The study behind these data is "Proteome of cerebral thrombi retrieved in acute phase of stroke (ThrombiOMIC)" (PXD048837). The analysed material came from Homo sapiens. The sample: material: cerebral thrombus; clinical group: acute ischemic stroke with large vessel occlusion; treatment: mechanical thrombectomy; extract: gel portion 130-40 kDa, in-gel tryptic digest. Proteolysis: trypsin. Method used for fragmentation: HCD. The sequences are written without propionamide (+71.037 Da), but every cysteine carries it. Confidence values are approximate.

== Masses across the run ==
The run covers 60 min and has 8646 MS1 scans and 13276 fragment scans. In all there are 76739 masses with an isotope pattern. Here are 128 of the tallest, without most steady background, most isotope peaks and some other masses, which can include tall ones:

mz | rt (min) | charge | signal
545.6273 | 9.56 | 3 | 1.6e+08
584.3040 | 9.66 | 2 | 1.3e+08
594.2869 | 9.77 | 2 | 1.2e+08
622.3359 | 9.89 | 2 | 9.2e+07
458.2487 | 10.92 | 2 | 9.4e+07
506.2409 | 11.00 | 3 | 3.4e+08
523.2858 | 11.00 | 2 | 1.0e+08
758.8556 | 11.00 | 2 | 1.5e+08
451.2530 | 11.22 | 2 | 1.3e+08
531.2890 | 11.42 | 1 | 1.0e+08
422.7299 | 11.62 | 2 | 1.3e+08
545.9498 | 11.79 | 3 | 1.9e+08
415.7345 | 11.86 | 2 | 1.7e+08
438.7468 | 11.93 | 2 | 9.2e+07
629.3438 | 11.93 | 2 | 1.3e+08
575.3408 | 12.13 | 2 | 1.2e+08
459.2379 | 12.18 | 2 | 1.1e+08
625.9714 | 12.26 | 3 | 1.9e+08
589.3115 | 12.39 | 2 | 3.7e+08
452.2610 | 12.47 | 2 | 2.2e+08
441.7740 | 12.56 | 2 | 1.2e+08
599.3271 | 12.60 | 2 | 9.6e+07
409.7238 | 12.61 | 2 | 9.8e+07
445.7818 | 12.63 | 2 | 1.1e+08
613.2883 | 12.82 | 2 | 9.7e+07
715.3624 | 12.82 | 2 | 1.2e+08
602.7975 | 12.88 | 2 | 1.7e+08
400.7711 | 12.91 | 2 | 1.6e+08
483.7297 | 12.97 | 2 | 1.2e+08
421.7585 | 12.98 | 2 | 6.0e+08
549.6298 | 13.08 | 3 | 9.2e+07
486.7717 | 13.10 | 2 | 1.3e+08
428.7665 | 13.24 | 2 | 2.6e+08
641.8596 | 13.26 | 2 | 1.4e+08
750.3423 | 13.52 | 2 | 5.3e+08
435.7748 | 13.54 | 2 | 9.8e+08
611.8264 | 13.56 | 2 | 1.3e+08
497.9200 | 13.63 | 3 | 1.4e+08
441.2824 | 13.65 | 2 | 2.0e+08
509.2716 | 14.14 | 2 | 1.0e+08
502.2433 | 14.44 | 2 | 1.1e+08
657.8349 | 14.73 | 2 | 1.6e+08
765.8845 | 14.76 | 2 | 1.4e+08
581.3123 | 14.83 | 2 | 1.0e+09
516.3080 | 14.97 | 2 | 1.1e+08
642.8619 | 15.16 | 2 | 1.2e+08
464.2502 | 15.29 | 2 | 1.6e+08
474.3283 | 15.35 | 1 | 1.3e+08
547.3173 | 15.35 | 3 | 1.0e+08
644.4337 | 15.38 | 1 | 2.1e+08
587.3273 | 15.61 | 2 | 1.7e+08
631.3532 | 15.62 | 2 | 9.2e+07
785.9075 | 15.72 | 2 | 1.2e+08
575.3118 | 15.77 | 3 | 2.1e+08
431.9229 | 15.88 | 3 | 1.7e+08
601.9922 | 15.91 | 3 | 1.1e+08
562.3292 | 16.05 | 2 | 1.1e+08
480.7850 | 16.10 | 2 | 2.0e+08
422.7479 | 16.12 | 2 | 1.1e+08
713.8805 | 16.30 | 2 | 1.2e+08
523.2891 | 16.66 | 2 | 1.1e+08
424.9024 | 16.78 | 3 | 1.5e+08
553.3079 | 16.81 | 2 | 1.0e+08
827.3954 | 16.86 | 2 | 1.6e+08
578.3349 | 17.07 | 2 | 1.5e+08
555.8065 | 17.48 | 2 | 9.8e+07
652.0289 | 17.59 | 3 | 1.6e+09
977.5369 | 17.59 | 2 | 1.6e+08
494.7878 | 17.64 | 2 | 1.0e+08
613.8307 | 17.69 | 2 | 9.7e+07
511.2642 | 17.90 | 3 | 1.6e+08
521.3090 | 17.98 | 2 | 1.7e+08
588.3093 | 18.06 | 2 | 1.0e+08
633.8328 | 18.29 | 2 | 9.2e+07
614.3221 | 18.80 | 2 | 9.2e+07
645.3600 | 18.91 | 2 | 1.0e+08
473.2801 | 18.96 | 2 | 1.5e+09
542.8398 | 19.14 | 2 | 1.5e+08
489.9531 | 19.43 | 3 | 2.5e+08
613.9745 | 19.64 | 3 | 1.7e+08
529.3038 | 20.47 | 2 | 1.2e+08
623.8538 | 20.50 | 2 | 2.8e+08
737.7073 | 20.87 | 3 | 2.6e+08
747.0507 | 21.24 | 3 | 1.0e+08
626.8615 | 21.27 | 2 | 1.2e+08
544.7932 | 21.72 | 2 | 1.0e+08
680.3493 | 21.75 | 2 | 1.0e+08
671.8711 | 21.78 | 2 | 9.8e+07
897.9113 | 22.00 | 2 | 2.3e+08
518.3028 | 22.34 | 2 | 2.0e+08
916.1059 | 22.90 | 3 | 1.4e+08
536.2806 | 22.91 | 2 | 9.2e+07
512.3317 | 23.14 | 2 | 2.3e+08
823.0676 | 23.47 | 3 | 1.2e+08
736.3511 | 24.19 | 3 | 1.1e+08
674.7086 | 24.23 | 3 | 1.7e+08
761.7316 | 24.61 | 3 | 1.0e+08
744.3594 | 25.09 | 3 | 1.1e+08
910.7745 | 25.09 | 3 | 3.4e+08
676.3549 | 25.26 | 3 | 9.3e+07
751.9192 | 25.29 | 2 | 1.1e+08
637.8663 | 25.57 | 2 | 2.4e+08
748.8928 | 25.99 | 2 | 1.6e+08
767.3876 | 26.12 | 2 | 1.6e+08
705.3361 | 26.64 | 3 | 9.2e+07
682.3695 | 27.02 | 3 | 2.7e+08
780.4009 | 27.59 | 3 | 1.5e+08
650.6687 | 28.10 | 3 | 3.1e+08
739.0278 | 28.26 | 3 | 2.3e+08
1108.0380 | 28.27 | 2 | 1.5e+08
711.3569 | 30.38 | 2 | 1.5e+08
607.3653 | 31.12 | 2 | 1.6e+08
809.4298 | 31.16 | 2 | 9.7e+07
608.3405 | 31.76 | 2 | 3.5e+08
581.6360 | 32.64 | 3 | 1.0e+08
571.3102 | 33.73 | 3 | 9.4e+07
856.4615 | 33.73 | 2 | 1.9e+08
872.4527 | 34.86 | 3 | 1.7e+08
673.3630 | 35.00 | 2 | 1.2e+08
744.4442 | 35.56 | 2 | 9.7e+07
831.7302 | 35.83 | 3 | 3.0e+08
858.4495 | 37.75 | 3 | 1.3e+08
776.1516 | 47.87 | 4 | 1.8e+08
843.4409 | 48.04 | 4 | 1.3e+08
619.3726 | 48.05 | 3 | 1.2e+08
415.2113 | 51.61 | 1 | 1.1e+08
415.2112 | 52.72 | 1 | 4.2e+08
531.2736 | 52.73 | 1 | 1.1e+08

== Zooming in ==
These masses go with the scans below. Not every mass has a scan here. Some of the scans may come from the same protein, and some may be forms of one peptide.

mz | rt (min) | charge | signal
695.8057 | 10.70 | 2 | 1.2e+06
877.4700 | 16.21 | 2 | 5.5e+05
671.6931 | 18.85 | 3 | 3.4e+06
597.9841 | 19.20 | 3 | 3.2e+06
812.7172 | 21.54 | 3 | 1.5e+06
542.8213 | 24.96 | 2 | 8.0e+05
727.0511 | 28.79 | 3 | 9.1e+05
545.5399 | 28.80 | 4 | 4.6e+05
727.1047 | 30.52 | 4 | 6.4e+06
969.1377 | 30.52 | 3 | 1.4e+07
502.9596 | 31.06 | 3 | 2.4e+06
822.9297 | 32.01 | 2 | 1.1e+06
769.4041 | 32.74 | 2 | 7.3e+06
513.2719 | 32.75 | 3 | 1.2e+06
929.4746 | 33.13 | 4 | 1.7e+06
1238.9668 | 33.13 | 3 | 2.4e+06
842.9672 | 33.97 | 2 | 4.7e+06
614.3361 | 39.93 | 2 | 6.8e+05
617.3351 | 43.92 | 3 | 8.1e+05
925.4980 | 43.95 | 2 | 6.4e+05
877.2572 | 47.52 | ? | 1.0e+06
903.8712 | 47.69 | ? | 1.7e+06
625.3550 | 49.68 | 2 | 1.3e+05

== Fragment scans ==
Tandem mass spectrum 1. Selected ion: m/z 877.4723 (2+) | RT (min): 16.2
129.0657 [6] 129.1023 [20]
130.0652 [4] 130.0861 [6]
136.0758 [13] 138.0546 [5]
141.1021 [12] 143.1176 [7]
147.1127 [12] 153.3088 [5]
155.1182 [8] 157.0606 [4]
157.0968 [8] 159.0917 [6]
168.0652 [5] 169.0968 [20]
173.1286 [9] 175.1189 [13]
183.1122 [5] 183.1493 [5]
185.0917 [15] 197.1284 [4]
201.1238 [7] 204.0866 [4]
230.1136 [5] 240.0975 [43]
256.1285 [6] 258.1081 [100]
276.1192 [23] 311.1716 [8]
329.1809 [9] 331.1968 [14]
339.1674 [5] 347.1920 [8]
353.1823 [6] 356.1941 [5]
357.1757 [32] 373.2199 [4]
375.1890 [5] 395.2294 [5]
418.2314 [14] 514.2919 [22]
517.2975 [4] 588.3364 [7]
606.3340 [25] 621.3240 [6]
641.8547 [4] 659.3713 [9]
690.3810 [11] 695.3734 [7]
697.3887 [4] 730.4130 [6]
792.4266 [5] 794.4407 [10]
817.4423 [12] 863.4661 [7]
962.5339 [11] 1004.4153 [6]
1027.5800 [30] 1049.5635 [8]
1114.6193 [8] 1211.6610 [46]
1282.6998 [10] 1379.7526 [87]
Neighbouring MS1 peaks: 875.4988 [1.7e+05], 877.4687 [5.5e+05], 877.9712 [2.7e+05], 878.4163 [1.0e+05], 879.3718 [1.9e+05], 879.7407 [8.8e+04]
Possible sequences: {"SSTVPAPSPLSAAAVSPSK": 0.99}
Source protein: Reticulon-4 (RTN4, Q9NQC3)
Peak identities: 129.1023 y1-H2O | 130.0861 y1-NH3 | 141.1021 internal PA-CO | 147.1127 y1 | 157.0606 b2-H2O | 157.0968 internal PS-CO | 169.0968 internal PA | 173.1286 internal TV-CO | 183.1122 internal TV-H2O | 185.0917 internal PS | 197.1284 internal VP | 201.1238 internal TV | 230.1136 internal SAA | 256.1285 internal APS | 258.1081 b3-H2O | 276.1192 b3 | 329.1809 internal AAVS | 331.1968 y3 | 347.1920 a4 | 353.1823 internal PAPS | 357.1757 b4-H2O | 375.1890 b4 | 395.2294 internal PSPL | 418.2314 y4 | 514.2919 y11++ | 517.2975 y5 | 588.3364 y6 | 606.3340 y13++ | 641.8547 y14++ | 659.3713 y7 | 690.3810 y15++ | 730.4130 y8 | 817.4423 y9 | 1027.5800 y11 | 1114.6193 y12 | 1211.6610 y13 | 1282.6998 y14 | 1379.7526 y15

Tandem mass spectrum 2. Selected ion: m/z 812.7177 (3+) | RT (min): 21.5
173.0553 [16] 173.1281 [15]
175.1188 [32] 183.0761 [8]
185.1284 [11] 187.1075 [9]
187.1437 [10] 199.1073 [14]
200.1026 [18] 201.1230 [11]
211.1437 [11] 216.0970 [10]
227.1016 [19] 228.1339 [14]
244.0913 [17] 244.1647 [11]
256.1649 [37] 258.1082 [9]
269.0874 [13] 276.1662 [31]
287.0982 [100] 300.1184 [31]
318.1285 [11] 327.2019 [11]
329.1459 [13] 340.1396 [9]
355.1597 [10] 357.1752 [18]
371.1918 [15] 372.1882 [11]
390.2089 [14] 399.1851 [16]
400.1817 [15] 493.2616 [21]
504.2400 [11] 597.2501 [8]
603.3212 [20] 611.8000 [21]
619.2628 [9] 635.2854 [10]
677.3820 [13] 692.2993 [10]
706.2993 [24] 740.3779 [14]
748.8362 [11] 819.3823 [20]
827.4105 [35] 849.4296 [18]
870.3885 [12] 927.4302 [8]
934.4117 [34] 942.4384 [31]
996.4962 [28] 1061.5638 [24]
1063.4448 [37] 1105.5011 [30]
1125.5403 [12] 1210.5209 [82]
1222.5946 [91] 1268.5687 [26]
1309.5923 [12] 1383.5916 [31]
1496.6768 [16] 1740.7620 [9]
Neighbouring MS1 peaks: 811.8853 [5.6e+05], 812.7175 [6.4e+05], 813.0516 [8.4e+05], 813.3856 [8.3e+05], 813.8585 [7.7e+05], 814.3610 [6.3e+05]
Possible sequences: {"AAIAQELNELDYYDSHNVNTR": 0.99}
Source protein: Alpha-actinin-4 (ACTN4, O43707)
Peak identities: 175.1188 y1 | 256.1649 b3 | 276.1662 y2 | 327.2019 b4 | 329.1459 internal AQE | 357.1752 internal ELN | 371.1918 internal QEL | 390.2089 y3 | 603.3212 y5 | 692.2993 y11++ | 740.3779 y6 | 748.8362 y12++ | 827.4105 y7 | 870.3885 y14++ | 942.4384 y8 | 1105.5011 y9 | 1268.5687 y10 | 1383.5916 y11 | 1496.6768 y12

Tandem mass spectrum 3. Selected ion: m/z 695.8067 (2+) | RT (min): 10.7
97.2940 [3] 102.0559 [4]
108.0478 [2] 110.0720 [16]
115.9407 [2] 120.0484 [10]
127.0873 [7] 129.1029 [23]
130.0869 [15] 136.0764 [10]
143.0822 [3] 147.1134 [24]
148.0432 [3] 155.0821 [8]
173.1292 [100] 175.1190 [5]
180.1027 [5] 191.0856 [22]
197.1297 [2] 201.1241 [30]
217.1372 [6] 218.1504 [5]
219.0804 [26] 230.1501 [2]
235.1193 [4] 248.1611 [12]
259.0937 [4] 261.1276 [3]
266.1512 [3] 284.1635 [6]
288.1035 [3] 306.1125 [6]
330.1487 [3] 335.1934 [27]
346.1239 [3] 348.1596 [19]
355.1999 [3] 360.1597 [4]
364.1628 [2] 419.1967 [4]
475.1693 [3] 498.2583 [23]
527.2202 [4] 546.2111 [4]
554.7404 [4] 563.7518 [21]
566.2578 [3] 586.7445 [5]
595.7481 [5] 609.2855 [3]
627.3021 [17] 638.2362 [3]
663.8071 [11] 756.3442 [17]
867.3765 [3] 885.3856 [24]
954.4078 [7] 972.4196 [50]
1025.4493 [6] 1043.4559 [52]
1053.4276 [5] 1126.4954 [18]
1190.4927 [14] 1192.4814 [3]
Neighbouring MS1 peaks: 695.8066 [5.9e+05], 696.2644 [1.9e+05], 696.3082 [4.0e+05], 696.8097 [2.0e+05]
Possible sequences: {"SLM(ox)ASEEEYSTK": 0.99}
Source protein: Isoform 2 of Tropomyosin beta chain (TPM2, P07951-2) (or a close relative)
Peak identities: 102.0559 imm(E) | 129.1029 y1-H2O | 130.0869 y1-NH3 | 136.0764 imm(Y) | 147.1134 y1 | 173.1292 a2 | 191.0856 internal M(ox)A-CO | 201.1241 b2 | 219.0804 internal M(ox)A | 230.1501 y2-H2O | 248.1611 y2 | 259.0937 internal EE | 261.1276 internal LM(ox) | 284.1635 b3-CH4SO | 288.1035 internal M(ox)AS-H2O | 306.1125 internal M(ox)AS | 330.1487 b3-H2O | 335.1934 y3 | 346.1239 internal SEE | 348.1596 b3 | 355.1999 b4-CH4SO | 419.1967 b4 | 475.1693 internal SEEE | 498.2583 y4 | 563.7518 y10-CH4SO++ | 586.7445 y10-H2O++ | 595.7481 y10++ | 609.2855 y5-H2O | 627.3021 y5 | 663.8071 precursor-CH4SO++ | 756.3442 y6 | 867.3765 y7-H2O | 885.3856 y7 | 954.4078 y8-H2O | 972.4196 y8 | 1025.4493 y9-H2O | 1043.4559 y9 | 1126.4954 y10-CH4SO | 1190.4927 y10

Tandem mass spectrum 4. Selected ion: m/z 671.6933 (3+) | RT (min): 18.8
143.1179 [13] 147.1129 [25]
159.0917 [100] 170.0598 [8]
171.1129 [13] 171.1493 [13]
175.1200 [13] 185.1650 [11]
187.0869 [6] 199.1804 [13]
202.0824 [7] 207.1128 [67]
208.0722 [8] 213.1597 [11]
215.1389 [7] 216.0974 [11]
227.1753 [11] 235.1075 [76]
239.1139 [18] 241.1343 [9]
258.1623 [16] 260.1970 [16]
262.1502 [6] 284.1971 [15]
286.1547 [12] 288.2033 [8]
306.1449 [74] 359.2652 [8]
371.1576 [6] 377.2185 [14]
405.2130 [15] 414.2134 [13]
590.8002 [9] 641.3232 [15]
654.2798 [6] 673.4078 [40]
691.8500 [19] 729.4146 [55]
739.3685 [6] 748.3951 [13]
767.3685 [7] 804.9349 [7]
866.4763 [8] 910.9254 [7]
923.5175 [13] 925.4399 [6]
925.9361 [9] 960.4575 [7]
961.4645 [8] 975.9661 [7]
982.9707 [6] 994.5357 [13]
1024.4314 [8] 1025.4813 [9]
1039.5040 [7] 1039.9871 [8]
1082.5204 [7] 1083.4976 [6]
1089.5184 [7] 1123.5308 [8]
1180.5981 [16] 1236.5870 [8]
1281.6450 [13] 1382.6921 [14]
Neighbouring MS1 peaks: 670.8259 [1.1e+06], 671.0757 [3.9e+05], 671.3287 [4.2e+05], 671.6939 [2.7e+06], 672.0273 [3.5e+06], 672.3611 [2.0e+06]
Possible sequences: {"AYAVILTTGEAGHPSADVLK": 0.99}
Source protein: Receptor-type tyrosine-protein phosphatase eta (PTPRJ, Q12913)
Peak identities: 143.1179 internal AV-CO | 147.1129 y1 | 171.1129 internal AV | 185.1650 internal VI-CO | 199.1804 internal IL-CO | 207.1128 a2 | 213.1597 internal VI | 215.1389 internal LT | 227.1753 internal IL | 235.1075 b2 | 260.1970 y2 | 284.1971 internal AVI | 306.1449 b3 | 359.2652 y3 | 371.1576 internal PSAD | 377.2185 a4 | 405.2130 b4 | 590.8002 y12++ | 641.3232 y13++ | 691.8500 y14++ | 729.4146 y7 | 748.3951 y15++ | 804.9349 y16++ | 866.4763 y8 | 994.5357 y10 | 1180.5981 y12 | 1281.6450 y13 | 1382.6921 y14

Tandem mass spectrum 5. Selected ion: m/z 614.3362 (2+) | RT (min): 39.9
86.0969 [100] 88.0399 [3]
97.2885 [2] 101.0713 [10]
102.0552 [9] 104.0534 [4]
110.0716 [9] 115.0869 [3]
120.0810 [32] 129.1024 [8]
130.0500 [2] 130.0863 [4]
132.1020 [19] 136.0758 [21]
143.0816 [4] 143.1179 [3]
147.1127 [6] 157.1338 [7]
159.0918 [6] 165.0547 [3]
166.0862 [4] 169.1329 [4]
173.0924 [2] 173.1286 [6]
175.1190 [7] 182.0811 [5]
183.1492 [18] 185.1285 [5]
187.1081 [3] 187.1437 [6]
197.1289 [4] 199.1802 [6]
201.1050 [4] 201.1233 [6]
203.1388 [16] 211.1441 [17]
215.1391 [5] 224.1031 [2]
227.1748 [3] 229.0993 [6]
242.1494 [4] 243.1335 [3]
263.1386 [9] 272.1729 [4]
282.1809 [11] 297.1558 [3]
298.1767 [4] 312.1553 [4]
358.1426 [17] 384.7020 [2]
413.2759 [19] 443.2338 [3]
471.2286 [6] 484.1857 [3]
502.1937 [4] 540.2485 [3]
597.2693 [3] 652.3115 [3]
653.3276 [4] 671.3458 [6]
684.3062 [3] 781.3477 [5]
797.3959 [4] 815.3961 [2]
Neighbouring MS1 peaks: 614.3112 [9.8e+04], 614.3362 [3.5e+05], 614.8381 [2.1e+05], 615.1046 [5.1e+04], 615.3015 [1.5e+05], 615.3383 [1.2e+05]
Possible sequences: {"GSPMEISLPIAL": 0.80}
Source protein: Leukotriene A-4 hydrolase (LTA4H, P09960), if the peptide is right
Peak identities: 86.0969 imm(L/I) | 102.0552 imm(E) | 104.0534 imm(M) | 132.1020 y1 | 185.1285 y2-H2O | 203.1388 y2 | 224.1031 b3-H2O | 282.1809 internal PIA | 298.1767 internal SLP | 358.1426 internal PME | 413.2759 y4 | 471.2286 internal PMEI | 484.1857 b5-H2O | 502.1937 b5 | 597.2693 b6-H2O | 671.3458 internal PMEISL | 684.3062 b7-H2O | 815.3961 b8

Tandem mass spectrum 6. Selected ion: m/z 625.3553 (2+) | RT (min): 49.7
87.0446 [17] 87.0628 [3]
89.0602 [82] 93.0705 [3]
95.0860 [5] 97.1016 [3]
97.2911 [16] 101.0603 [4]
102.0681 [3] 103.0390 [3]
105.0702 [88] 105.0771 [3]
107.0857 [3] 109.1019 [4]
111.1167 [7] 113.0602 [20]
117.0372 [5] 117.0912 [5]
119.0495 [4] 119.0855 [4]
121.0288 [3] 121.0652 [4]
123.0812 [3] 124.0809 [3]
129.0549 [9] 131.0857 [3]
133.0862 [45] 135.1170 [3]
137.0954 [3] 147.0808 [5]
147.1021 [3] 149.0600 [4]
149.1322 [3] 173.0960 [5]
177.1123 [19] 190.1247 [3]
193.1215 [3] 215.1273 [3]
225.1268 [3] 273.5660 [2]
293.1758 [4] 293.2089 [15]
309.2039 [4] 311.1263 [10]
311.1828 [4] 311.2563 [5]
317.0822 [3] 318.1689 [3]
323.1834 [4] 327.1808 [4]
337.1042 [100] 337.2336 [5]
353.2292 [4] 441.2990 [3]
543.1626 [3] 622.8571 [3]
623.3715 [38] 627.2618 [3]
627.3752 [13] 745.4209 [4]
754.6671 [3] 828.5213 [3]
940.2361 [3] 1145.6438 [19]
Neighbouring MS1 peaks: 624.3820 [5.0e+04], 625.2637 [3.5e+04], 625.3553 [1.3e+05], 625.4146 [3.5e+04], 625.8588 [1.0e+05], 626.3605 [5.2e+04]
Possible sequences: unidentified

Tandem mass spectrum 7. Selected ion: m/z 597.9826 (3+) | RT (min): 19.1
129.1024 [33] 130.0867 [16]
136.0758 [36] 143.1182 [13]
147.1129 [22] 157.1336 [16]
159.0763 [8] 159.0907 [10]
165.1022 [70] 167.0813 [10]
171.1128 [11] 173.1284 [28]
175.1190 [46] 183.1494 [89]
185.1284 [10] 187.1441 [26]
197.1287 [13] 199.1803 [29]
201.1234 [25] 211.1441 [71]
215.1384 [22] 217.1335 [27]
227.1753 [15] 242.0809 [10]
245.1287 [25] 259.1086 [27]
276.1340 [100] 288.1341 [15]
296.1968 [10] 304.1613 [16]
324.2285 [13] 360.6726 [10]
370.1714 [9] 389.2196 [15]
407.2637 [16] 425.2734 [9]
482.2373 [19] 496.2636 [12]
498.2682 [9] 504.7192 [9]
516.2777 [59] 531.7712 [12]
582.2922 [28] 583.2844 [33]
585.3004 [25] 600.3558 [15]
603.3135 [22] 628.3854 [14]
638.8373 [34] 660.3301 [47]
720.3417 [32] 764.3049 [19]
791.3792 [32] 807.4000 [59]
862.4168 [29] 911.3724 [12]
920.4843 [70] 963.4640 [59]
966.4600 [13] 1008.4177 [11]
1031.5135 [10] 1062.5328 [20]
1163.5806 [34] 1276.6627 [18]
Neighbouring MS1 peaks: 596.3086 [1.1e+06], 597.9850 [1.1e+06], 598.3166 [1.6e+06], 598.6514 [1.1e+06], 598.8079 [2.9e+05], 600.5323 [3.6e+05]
Possible sequences: {"ASFPIITVTAAHSGTYR": 0.99}
Source protein: Platelet glycoprotein VI (GP6, Q9HCN6)
Peak identities: 136.0758 imm(Y) | 159.0763 b2 | 175.1190 y1 | 288.1341 b3-H2O | 324.2285 internal PII | 360.6726 y6++ | 425.2734 internal PIIT | 482.2373 y9++ | 498.2682 b5-H2O | 516.2777 b5 | 531.7712 y10++ | 582.2922 y11++ | 583.2844 y5 | 638.8373 y12++ | 720.3417 y6 | 791.3792 y7 | 862.4168 y8 | 963.4640 y9 | 1062.5328 y10 | 1163.5806 y11 | 1276.6627 y12

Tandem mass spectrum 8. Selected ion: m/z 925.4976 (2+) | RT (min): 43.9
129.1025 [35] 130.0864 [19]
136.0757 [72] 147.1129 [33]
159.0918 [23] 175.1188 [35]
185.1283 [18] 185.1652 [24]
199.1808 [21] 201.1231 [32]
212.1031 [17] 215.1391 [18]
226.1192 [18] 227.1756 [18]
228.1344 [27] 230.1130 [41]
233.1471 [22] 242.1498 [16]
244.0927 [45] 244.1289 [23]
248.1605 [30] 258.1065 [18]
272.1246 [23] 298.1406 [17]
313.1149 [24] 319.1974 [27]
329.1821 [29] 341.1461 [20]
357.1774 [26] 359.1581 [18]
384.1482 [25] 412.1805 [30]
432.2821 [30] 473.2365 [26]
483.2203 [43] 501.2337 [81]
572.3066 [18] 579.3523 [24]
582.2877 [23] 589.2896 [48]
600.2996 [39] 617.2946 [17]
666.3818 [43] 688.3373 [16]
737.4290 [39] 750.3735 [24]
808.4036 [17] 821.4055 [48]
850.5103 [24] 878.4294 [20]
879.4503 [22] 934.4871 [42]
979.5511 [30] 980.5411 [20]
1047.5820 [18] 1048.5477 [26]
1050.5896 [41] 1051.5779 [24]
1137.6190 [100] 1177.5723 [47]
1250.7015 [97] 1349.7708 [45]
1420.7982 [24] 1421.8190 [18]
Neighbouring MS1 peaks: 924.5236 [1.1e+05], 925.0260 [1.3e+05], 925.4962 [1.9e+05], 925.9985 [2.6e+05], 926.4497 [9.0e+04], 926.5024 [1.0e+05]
Possible sequences: {"DGVSAAVISAELASFLATK": 0.99}
Source protein: Phosphopentomutase (PGM2, Q96G03)
Peak identities: 129.1025 y1-H2O | 130.0864 y1-NH3 | 147.1129 y1 | 185.1283 internal LA | 201.1231 internal IS | 212.1031 internal SAA-H2O | 230.1130 internal SAA | 242.1498 internal AAV | 244.1289 a3 | 248.1605 y2 | 272.1246 b3 | 319.1974 y3 | 329.1821 internal VSAA | 341.1461 b4-H2O | 359.1581 b4 | 412.1805 b5-H2O | 432.2821 y4 | 473.2365 a6 | 483.2203 b6-H2O | 501.2337 b6 | 572.3066 a7 | 579.3523 y5 | 582.2877 b7-H2O | 600.2996 b7 | 666.3818 y6 | 737.4290 y7 | 850.5103 y8 | 979.5511 y9 | 1050.5896 y10 | 1137.6190 y11 | 1250.7015 y12 | 1349.7708 y13 | 1420.7982 y14

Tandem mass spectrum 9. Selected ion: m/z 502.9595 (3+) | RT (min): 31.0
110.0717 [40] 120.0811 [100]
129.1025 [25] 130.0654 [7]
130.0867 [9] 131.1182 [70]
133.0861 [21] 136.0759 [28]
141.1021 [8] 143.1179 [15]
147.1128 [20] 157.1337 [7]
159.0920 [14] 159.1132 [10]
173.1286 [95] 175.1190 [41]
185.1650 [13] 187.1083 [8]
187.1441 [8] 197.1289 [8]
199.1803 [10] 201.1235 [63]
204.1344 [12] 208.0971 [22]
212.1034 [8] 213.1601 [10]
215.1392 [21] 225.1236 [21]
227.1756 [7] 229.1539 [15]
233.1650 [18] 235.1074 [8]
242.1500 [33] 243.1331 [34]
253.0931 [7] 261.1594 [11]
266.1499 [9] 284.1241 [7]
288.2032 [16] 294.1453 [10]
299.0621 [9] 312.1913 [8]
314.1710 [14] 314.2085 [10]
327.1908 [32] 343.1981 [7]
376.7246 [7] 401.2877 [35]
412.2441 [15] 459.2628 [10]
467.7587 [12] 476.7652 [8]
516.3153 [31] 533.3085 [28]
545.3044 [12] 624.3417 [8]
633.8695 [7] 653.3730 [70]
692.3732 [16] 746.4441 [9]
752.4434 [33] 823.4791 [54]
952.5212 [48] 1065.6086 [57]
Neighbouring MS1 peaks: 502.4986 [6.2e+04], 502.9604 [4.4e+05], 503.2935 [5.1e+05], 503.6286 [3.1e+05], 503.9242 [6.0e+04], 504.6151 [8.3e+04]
Possible sequences: {"LQTVLEAVHDLLR": 0.99}
Source protein: Beta-parvin (PARVB, Q9HBI1)
Peak identities: 110.0717 imm(H) | 173.1286 internal TV-CO | 175.1190 y1 | 185.1650 internal VL-CO | 199.1803 internal LL-CO | 201.1235 internal TV | 213.1601 internal VL | 215.1392 internal LE-CO | 225.1236 b2-NH3 | 227.1756 internal LL | 242.1500 b2 | 243.1331 internal LE | 253.0931 internal HD | 288.2032 y2 | 314.1710 internal LEA | 314.2085 internal TVL | 327.1908 y5++ | 343.1981 b3 | 376.7246 y6++ | 401.2877 y3 | 412.2441 y7++ | 467.7587 y8-H2O++ | 476.7652 y8++ | 516.3153 y4 | 533.3085 y9++ | 653.3730 y5 | 752.4434 y6 | 823.4791 y7 | 952.5212 y8 | 1065.6086 y9

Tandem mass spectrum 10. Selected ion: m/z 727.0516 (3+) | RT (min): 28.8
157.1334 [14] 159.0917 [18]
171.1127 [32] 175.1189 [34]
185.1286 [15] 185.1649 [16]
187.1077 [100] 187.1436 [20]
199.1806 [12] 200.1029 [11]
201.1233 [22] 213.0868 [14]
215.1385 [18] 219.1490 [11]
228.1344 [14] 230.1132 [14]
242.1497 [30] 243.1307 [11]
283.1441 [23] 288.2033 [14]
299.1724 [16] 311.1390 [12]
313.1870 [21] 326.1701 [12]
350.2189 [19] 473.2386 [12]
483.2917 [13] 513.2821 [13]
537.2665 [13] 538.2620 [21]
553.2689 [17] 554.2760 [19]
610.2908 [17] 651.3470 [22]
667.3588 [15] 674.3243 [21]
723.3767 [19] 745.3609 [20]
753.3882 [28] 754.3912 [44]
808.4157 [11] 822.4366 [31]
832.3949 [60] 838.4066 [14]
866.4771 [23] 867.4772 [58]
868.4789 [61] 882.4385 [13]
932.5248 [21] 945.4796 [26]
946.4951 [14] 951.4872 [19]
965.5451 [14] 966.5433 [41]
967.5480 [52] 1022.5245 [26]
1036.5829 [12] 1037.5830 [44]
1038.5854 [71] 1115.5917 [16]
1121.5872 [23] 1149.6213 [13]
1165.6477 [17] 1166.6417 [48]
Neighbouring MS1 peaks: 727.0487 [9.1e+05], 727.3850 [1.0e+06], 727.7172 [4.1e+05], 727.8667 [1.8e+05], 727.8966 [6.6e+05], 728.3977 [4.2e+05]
Possible sequences: {"IVHTIEEIEGLISAHDQFK": 0.99}
Source protein: Alpha-actinin-4 (ACTN4, O43707)
Peak identities: 185.1649 a2 | 350.2189 b3 | 473.2386 y8++ | 537.2665 y4 | 674.3243 y5 | 745.3609 y6 | 822.4366 b7 | 832.3949 y7 | 945.4796 y8 | 1115.5917 y10 | 1121.5872 b10

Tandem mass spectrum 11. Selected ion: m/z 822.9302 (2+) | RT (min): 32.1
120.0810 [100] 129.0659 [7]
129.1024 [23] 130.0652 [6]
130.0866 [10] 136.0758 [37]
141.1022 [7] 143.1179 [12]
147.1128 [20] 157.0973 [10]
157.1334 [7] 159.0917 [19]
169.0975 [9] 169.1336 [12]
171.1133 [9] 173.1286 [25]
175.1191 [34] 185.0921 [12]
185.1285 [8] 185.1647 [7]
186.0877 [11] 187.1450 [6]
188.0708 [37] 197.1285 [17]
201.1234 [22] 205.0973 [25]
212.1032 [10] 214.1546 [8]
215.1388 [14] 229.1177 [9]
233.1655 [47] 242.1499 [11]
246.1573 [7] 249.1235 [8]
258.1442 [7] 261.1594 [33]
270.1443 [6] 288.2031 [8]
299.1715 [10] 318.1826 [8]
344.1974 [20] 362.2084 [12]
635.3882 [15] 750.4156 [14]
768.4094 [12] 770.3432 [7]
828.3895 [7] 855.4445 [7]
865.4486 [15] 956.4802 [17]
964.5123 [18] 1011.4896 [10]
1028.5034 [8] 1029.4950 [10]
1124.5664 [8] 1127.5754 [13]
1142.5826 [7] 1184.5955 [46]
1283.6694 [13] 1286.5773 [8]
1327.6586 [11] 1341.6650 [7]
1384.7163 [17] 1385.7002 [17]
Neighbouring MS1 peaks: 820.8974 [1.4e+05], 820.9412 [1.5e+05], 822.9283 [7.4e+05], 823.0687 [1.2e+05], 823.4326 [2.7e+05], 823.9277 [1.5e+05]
Possible sequences: {"SPVFSHLSSSLQGLW": 0.90}
Source protein: ATP-binding cassette sub-family C member 4 (ABCC4, O15439)
Peak identities: 120.0810 imm(F) | 157.0973 a2 | 159.0917 imm(W) | 185.0921 b2 | 205.0973 y1 | 299.1715 internal LQG | 318.1826 y2 | 344.1974 internal PVF | 768.4094 b7 | 855.4445 b8 | 1011.4896 b10-H2O | 1029.4950 b10 | 1124.5664 b11-H2O | 1127.5754 y10 | 1142.5826 b11 | 1327.6586 b13

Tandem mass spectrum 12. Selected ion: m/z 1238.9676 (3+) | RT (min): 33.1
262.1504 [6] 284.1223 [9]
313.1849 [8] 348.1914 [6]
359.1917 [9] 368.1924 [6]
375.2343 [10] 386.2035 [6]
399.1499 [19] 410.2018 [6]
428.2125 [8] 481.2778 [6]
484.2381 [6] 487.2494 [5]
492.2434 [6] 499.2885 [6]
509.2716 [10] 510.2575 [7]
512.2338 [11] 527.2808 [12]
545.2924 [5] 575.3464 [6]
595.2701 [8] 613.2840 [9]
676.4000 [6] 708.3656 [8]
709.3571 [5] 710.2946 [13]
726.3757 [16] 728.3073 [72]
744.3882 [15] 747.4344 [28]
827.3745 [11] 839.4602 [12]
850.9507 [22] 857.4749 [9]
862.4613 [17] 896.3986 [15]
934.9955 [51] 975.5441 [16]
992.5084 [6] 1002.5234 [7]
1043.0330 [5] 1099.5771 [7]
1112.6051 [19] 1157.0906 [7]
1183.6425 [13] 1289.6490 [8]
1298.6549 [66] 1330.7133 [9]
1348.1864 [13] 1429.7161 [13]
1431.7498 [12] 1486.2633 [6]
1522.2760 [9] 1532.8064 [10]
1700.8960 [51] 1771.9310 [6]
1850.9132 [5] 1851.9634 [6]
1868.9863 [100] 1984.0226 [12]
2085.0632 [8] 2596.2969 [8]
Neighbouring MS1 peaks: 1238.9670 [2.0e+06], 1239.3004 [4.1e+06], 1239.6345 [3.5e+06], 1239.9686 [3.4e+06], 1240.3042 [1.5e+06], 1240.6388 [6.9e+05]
Possible sequences: {"GSITSVQAIYVPADDLTDPAPATTFAHLDATTVLSR": 0.99}
Source protein: ATP synthase F(1) complex subunit beta, mitochondrial (ATP5F1B, P06576)
Peak identities: 262.1504 y2 | 284.1223 internal PAD | 313.1849 internal QAI | 348.1914 internal AIY | 359.1917 b4 | 375.2343 y3 | 386.2035 internal SVQA | 399.1499 internal PADD | 428.2125 b5-H2O | 512.2338 internal PADDL | 527.2808 b6-H2O | 545.2924 b6 | 575.3464 y5 | 613.2840 internal PADDLT | 676.4000 y6 | 726.3757 b8-H2O | 744.3882 b8 | 747.4344 y7 | 839.4602 b9-H2O | 850.9507 y16++ | 857.4749 b9 | 862.4613 y8 | 934.9955 y18++ | 975.5441 y9 | 992.5084 y19++ | 1002.5234 b10-H2O | 1043.0330 y20++ | 1099.5771 y21++ | 1112.6051 y10 | 1157.0906 y22++ | 1183.6425 y11 | 1289.6490 y25-H2O++ | 1298.6549 y25++ | 1330.7133 y12 | 1348.1864 y26++ | 1429.7161 y27++ | 1431.7498 y13 | 1486.2633 y28++ | 1532.8064 y14 | 1700.8960 y16 | 1771.9310 y17 | 1851.9634 y18-NH3 | 1868.9863 y18 | 1984.0226 y19 | 2085.0632 y20 | 2596.2969 y25

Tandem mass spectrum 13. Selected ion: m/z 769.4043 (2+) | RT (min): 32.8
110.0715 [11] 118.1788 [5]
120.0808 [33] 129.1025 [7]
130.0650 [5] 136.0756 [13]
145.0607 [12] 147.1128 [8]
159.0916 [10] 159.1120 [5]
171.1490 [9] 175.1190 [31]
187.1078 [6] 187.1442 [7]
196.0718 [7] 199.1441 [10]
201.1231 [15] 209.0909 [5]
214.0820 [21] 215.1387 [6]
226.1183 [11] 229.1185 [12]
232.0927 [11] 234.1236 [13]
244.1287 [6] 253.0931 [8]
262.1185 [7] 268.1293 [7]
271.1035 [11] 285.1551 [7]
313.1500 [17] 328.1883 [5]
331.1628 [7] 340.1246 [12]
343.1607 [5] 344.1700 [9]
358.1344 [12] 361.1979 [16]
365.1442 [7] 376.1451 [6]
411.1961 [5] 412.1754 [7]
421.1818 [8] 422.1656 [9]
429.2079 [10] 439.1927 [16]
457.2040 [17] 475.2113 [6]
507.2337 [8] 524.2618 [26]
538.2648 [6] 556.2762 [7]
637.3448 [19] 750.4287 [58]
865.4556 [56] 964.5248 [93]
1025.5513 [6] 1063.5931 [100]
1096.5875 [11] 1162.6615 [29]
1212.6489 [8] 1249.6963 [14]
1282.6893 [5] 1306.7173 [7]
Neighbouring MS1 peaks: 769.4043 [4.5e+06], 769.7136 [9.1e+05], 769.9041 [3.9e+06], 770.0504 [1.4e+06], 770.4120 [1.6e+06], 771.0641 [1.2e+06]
Possible sequences: {"GSSGSVVVDLLYWR": 0.99}
Source protein: a variant or close relative of Reticulon-4 (RTN4, Q9NQC3)
Peak identities: 136.0756 imm(Y) | 145.0607 b2 | 159.0916 imm(W) | 159.1120 internal SV-CO | 171.1490 internal VV-CO | 175.1190 y1 | 187.1078 internal SV | 199.1441 internal VV | 201.1231 internal DL-CO | 214.0820 b3-H2O | 226.1183 internal GSV-H2O | 229.1185 internal DL | 232.0927 b3 | 244.1287 internal GSV | 271.1035 b4-H2O | 328.1883 internal VDL | 331.1628 internal SGSV | 344.1700 y2-NH3 | 358.1344 b5-H2O | 361.1979 y2 | 376.1451 b5 | 457.2040 b6-H2O | 475.2113 b6 | 507.2337 y3-NH3 | 524.2618 y3 | 556.2762 b7-H2O | 637.3448 y4 | 750.4287 y5 | 865.4556 y6 | 964.5248 y7 | 1063.5931 y8 | 1162.6615 y9 | 1249.6963 y10 | 1306.7173 y11

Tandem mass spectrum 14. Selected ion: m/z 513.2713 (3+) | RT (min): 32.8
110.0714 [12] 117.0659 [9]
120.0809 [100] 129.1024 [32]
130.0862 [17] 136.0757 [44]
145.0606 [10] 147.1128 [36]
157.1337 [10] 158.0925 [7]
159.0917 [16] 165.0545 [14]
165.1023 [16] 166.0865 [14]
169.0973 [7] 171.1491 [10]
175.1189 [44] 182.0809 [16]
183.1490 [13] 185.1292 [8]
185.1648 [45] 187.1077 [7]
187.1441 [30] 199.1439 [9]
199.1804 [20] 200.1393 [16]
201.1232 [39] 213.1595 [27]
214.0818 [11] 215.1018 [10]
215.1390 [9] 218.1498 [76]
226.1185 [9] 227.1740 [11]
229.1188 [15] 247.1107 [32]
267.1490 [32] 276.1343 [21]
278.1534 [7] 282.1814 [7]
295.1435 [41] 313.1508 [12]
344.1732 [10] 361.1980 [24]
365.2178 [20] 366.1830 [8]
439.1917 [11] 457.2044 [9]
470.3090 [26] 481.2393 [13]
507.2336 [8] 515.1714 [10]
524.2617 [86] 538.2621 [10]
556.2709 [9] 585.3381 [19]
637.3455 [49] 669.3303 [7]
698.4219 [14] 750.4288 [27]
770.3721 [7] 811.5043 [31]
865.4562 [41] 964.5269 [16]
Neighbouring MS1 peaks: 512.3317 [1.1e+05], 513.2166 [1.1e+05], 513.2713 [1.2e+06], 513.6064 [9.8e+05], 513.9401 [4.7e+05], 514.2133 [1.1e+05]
The same neutral mass as scan 13, in a different charge state and at about the same time. Shared peaks include scan 13's b2, y1, y2, y3, y4, y5, y6 and y7.
Possible sequences: {"GSSGSVVVDLLYWR": 0.99}
Source protein: a variant or close relative of Reticulon-4 (RTN4, Q9NQC3)
Peak identities: 117.0659 a2 | 136.0757 imm(Y) | 145.0606 b2 | 158.0925 y1-NH3 | 159.0917 imm(W) | 175.1189 y1 | 214.0818 b3-H2O | 344.1732 y2-NH3 | 361.1980 y2 | 457.2044 b6-H2O | 507.2336 y3-NH3 | 524.2617 y3 | 556.2709 b7-H2O | 637.3455 y4 | 750.4288 y5 | 770.3721 b9-H2O | 865.4562 y6 | 964.5269 y7

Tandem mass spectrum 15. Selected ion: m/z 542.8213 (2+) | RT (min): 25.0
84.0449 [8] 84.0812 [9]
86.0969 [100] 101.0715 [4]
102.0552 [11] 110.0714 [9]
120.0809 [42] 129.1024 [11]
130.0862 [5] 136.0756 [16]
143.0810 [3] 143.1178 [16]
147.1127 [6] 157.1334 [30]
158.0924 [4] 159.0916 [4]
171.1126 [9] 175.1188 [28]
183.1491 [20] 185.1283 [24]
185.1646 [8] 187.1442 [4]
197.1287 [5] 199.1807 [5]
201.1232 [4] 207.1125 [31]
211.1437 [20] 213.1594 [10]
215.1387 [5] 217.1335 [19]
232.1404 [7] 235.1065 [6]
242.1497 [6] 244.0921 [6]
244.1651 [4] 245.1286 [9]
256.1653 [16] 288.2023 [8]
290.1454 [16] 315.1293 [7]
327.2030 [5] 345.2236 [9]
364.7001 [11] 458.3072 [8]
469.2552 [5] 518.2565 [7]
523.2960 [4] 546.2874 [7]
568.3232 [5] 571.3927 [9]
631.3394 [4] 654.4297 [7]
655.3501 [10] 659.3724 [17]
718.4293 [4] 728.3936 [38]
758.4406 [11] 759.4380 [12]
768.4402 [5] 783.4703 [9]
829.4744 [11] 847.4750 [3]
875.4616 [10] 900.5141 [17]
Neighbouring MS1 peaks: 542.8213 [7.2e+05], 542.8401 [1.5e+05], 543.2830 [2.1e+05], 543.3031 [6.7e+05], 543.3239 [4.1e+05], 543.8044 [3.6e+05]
Possible sequences: {"ALAAVLEELR": 0.99}
Source protein: Pentraxin-related protein PTX3 (PTX3, P26022)
Peak identities: 84.0449 imm(E-H2O) | 86.0969 imm(L/I) | 102.0552 imm(E) | 157.1334 a2 | 158.0924 y1-NH3 | 175.1188 y1 | 185.1283 b2 | 242.1497 internal AAV | 256.1653 b3 | 288.2023 y2 | 327.2030 b4 | 546.2874 y4 | 659.3724 y5 | 758.4406 y6 | 829.4744 y7 | 900.5141 y8
Looks chimeric with: SFEM(ox)LILGR, charge 2, m/z 541.29; its peaks: 232.1404 y2 | 235.1065 b2 | 345.2236 y3 | 458.3072 y4 | 571.3927 y5 | 718.4293 y6 | 847.4750 y7

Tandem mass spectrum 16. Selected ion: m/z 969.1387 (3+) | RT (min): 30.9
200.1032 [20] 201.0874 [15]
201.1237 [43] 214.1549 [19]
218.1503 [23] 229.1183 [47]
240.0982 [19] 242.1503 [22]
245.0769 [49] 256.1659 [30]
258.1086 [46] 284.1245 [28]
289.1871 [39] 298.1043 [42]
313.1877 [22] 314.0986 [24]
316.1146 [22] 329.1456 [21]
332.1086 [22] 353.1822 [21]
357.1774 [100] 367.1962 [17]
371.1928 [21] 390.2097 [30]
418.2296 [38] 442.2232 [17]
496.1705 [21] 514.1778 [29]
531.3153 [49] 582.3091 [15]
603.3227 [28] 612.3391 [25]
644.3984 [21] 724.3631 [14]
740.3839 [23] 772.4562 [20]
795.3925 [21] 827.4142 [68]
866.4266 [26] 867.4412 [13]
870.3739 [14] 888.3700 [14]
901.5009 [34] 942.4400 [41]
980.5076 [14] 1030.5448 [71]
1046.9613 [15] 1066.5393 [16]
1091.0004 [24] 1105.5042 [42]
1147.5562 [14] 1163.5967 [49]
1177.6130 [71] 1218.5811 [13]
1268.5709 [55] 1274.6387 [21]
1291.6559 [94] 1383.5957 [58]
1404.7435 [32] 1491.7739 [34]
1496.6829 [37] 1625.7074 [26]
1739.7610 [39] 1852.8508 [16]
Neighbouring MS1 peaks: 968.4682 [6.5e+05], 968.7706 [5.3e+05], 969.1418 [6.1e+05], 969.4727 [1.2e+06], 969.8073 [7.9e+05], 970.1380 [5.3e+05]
Compared with scan 2, the neutral mass is about 469.26 Da heavier. Recurring here: scan 2's y5, y6, y7, y8, y9, y10, y11 and y12.
Possible sequences: {"VEQIAAIAQELNELDYYDSHNVNTR": 0.99}
Source protein: Alpha-actinin-4 (ACTN4, O43707)
Peak identities: 201.1237 a2 | 229.1183 b2 | 256.1659 internal IAA | 313.1877 internal QIA | 329.1456 internal AQE | 353.1822 internal EQI-H2O | 357.1774 b3 | 371.1928 internal EQI | 390.2097 y3 | 603.3227 y5 | 612.3391 b6 | 740.3839 y6 | 827.4142 y7 | 942.4400 y8 | 1046.9613 y17-NH3++ | 1091.0004 y18++ | 1105.5042 y9 | 1218.5811 y21++ | 1268.5709 y10 | 1383.5957 y11 | 1496.6829 y12 | 1625.7074 y13 | 1739.7610 y14 | 1852.8508 y15
Looks chimeric with: EADESLNFEEQILEAAK, charge 2, m/z 968.46; its peaks: 201.0874 b2 | 218.1503 y2 | 289.1871 y3 | 316.1146 b3 | 418.2296 y4 | 531.3153 y5 | 644.3984 y6 | 772.4562 y7 | 901.5009 y8 | 1030.5448 y9 | 1177.6130 y10 | 1291.6559 y11 | 1404.7435 y12 | 1491.7739 y13

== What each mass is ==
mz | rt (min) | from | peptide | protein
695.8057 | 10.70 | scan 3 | SLM(ox)ASEEEYSTK | TPM2 (or a close relative)
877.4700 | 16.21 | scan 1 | SSTVPAPSPLSAAAVSPSK | RTN4
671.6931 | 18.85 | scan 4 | AYAVILTTGEAGHPSADVLK | PTPRJ
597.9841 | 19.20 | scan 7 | ASFPIITVTAAHSGTYR | GP6
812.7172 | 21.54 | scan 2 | AAIAQELNELDYYDSHNVNTR | ACTN4
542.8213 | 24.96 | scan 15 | ALAAVLEELR | PTX3
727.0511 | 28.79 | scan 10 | IVHTIEEIEGLISAHDQFK | ACTN4
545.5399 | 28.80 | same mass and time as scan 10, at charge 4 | IVHTIEEIEGLISAHDQFK | ACTN4
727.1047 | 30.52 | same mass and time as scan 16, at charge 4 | VEQIAAIAQELNELDYYDSHNVNTR | ACTN4
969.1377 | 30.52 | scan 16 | VEQIAAIAQELNELDYYDSHNVNTR | ACTN4
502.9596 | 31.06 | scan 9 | LQTVLEAVHDLLR | PARVB
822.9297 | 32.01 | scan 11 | SPVFSHLSSSLQGLW | ABCC4
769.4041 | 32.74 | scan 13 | GSSGSVVVDLLYWR | a variant or close relative of RTN4
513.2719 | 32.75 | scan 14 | GSSGSVVVDLLYWR | a variant or close relative of RTN4
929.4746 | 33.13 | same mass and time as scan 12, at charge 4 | GSITSVQAIYVPADDLTDPAPATTFAHLDATTVLSR | ATP5F1B
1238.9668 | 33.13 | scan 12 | GSITSVQAIYVPADDLTDPAPATTFAHLDATTVLSR | ATP5F1B
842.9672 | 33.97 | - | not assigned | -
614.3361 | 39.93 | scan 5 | GSPMEISLPIAL (uncertain) | LTA4H, if the peptide is right
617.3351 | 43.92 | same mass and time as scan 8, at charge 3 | DGVSAAVISAELASFLATK | PGM2
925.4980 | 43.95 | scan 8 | DGVSAAVISAELASFLATK | PGM2
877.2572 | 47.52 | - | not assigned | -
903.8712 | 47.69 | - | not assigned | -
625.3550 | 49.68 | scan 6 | not assigned | -

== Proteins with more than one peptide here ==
- Scans 1, 13 and 14: 2 peptides of Reticulon-4 (RTN4, Q9NQC3) or of its close relatives.
- Scans 2, 10 and 16: 3 peptides of Alpha-actinin-4 (ACTN4, O43707). These scans cover residues 470-494 and 556-574 of its 911 residues.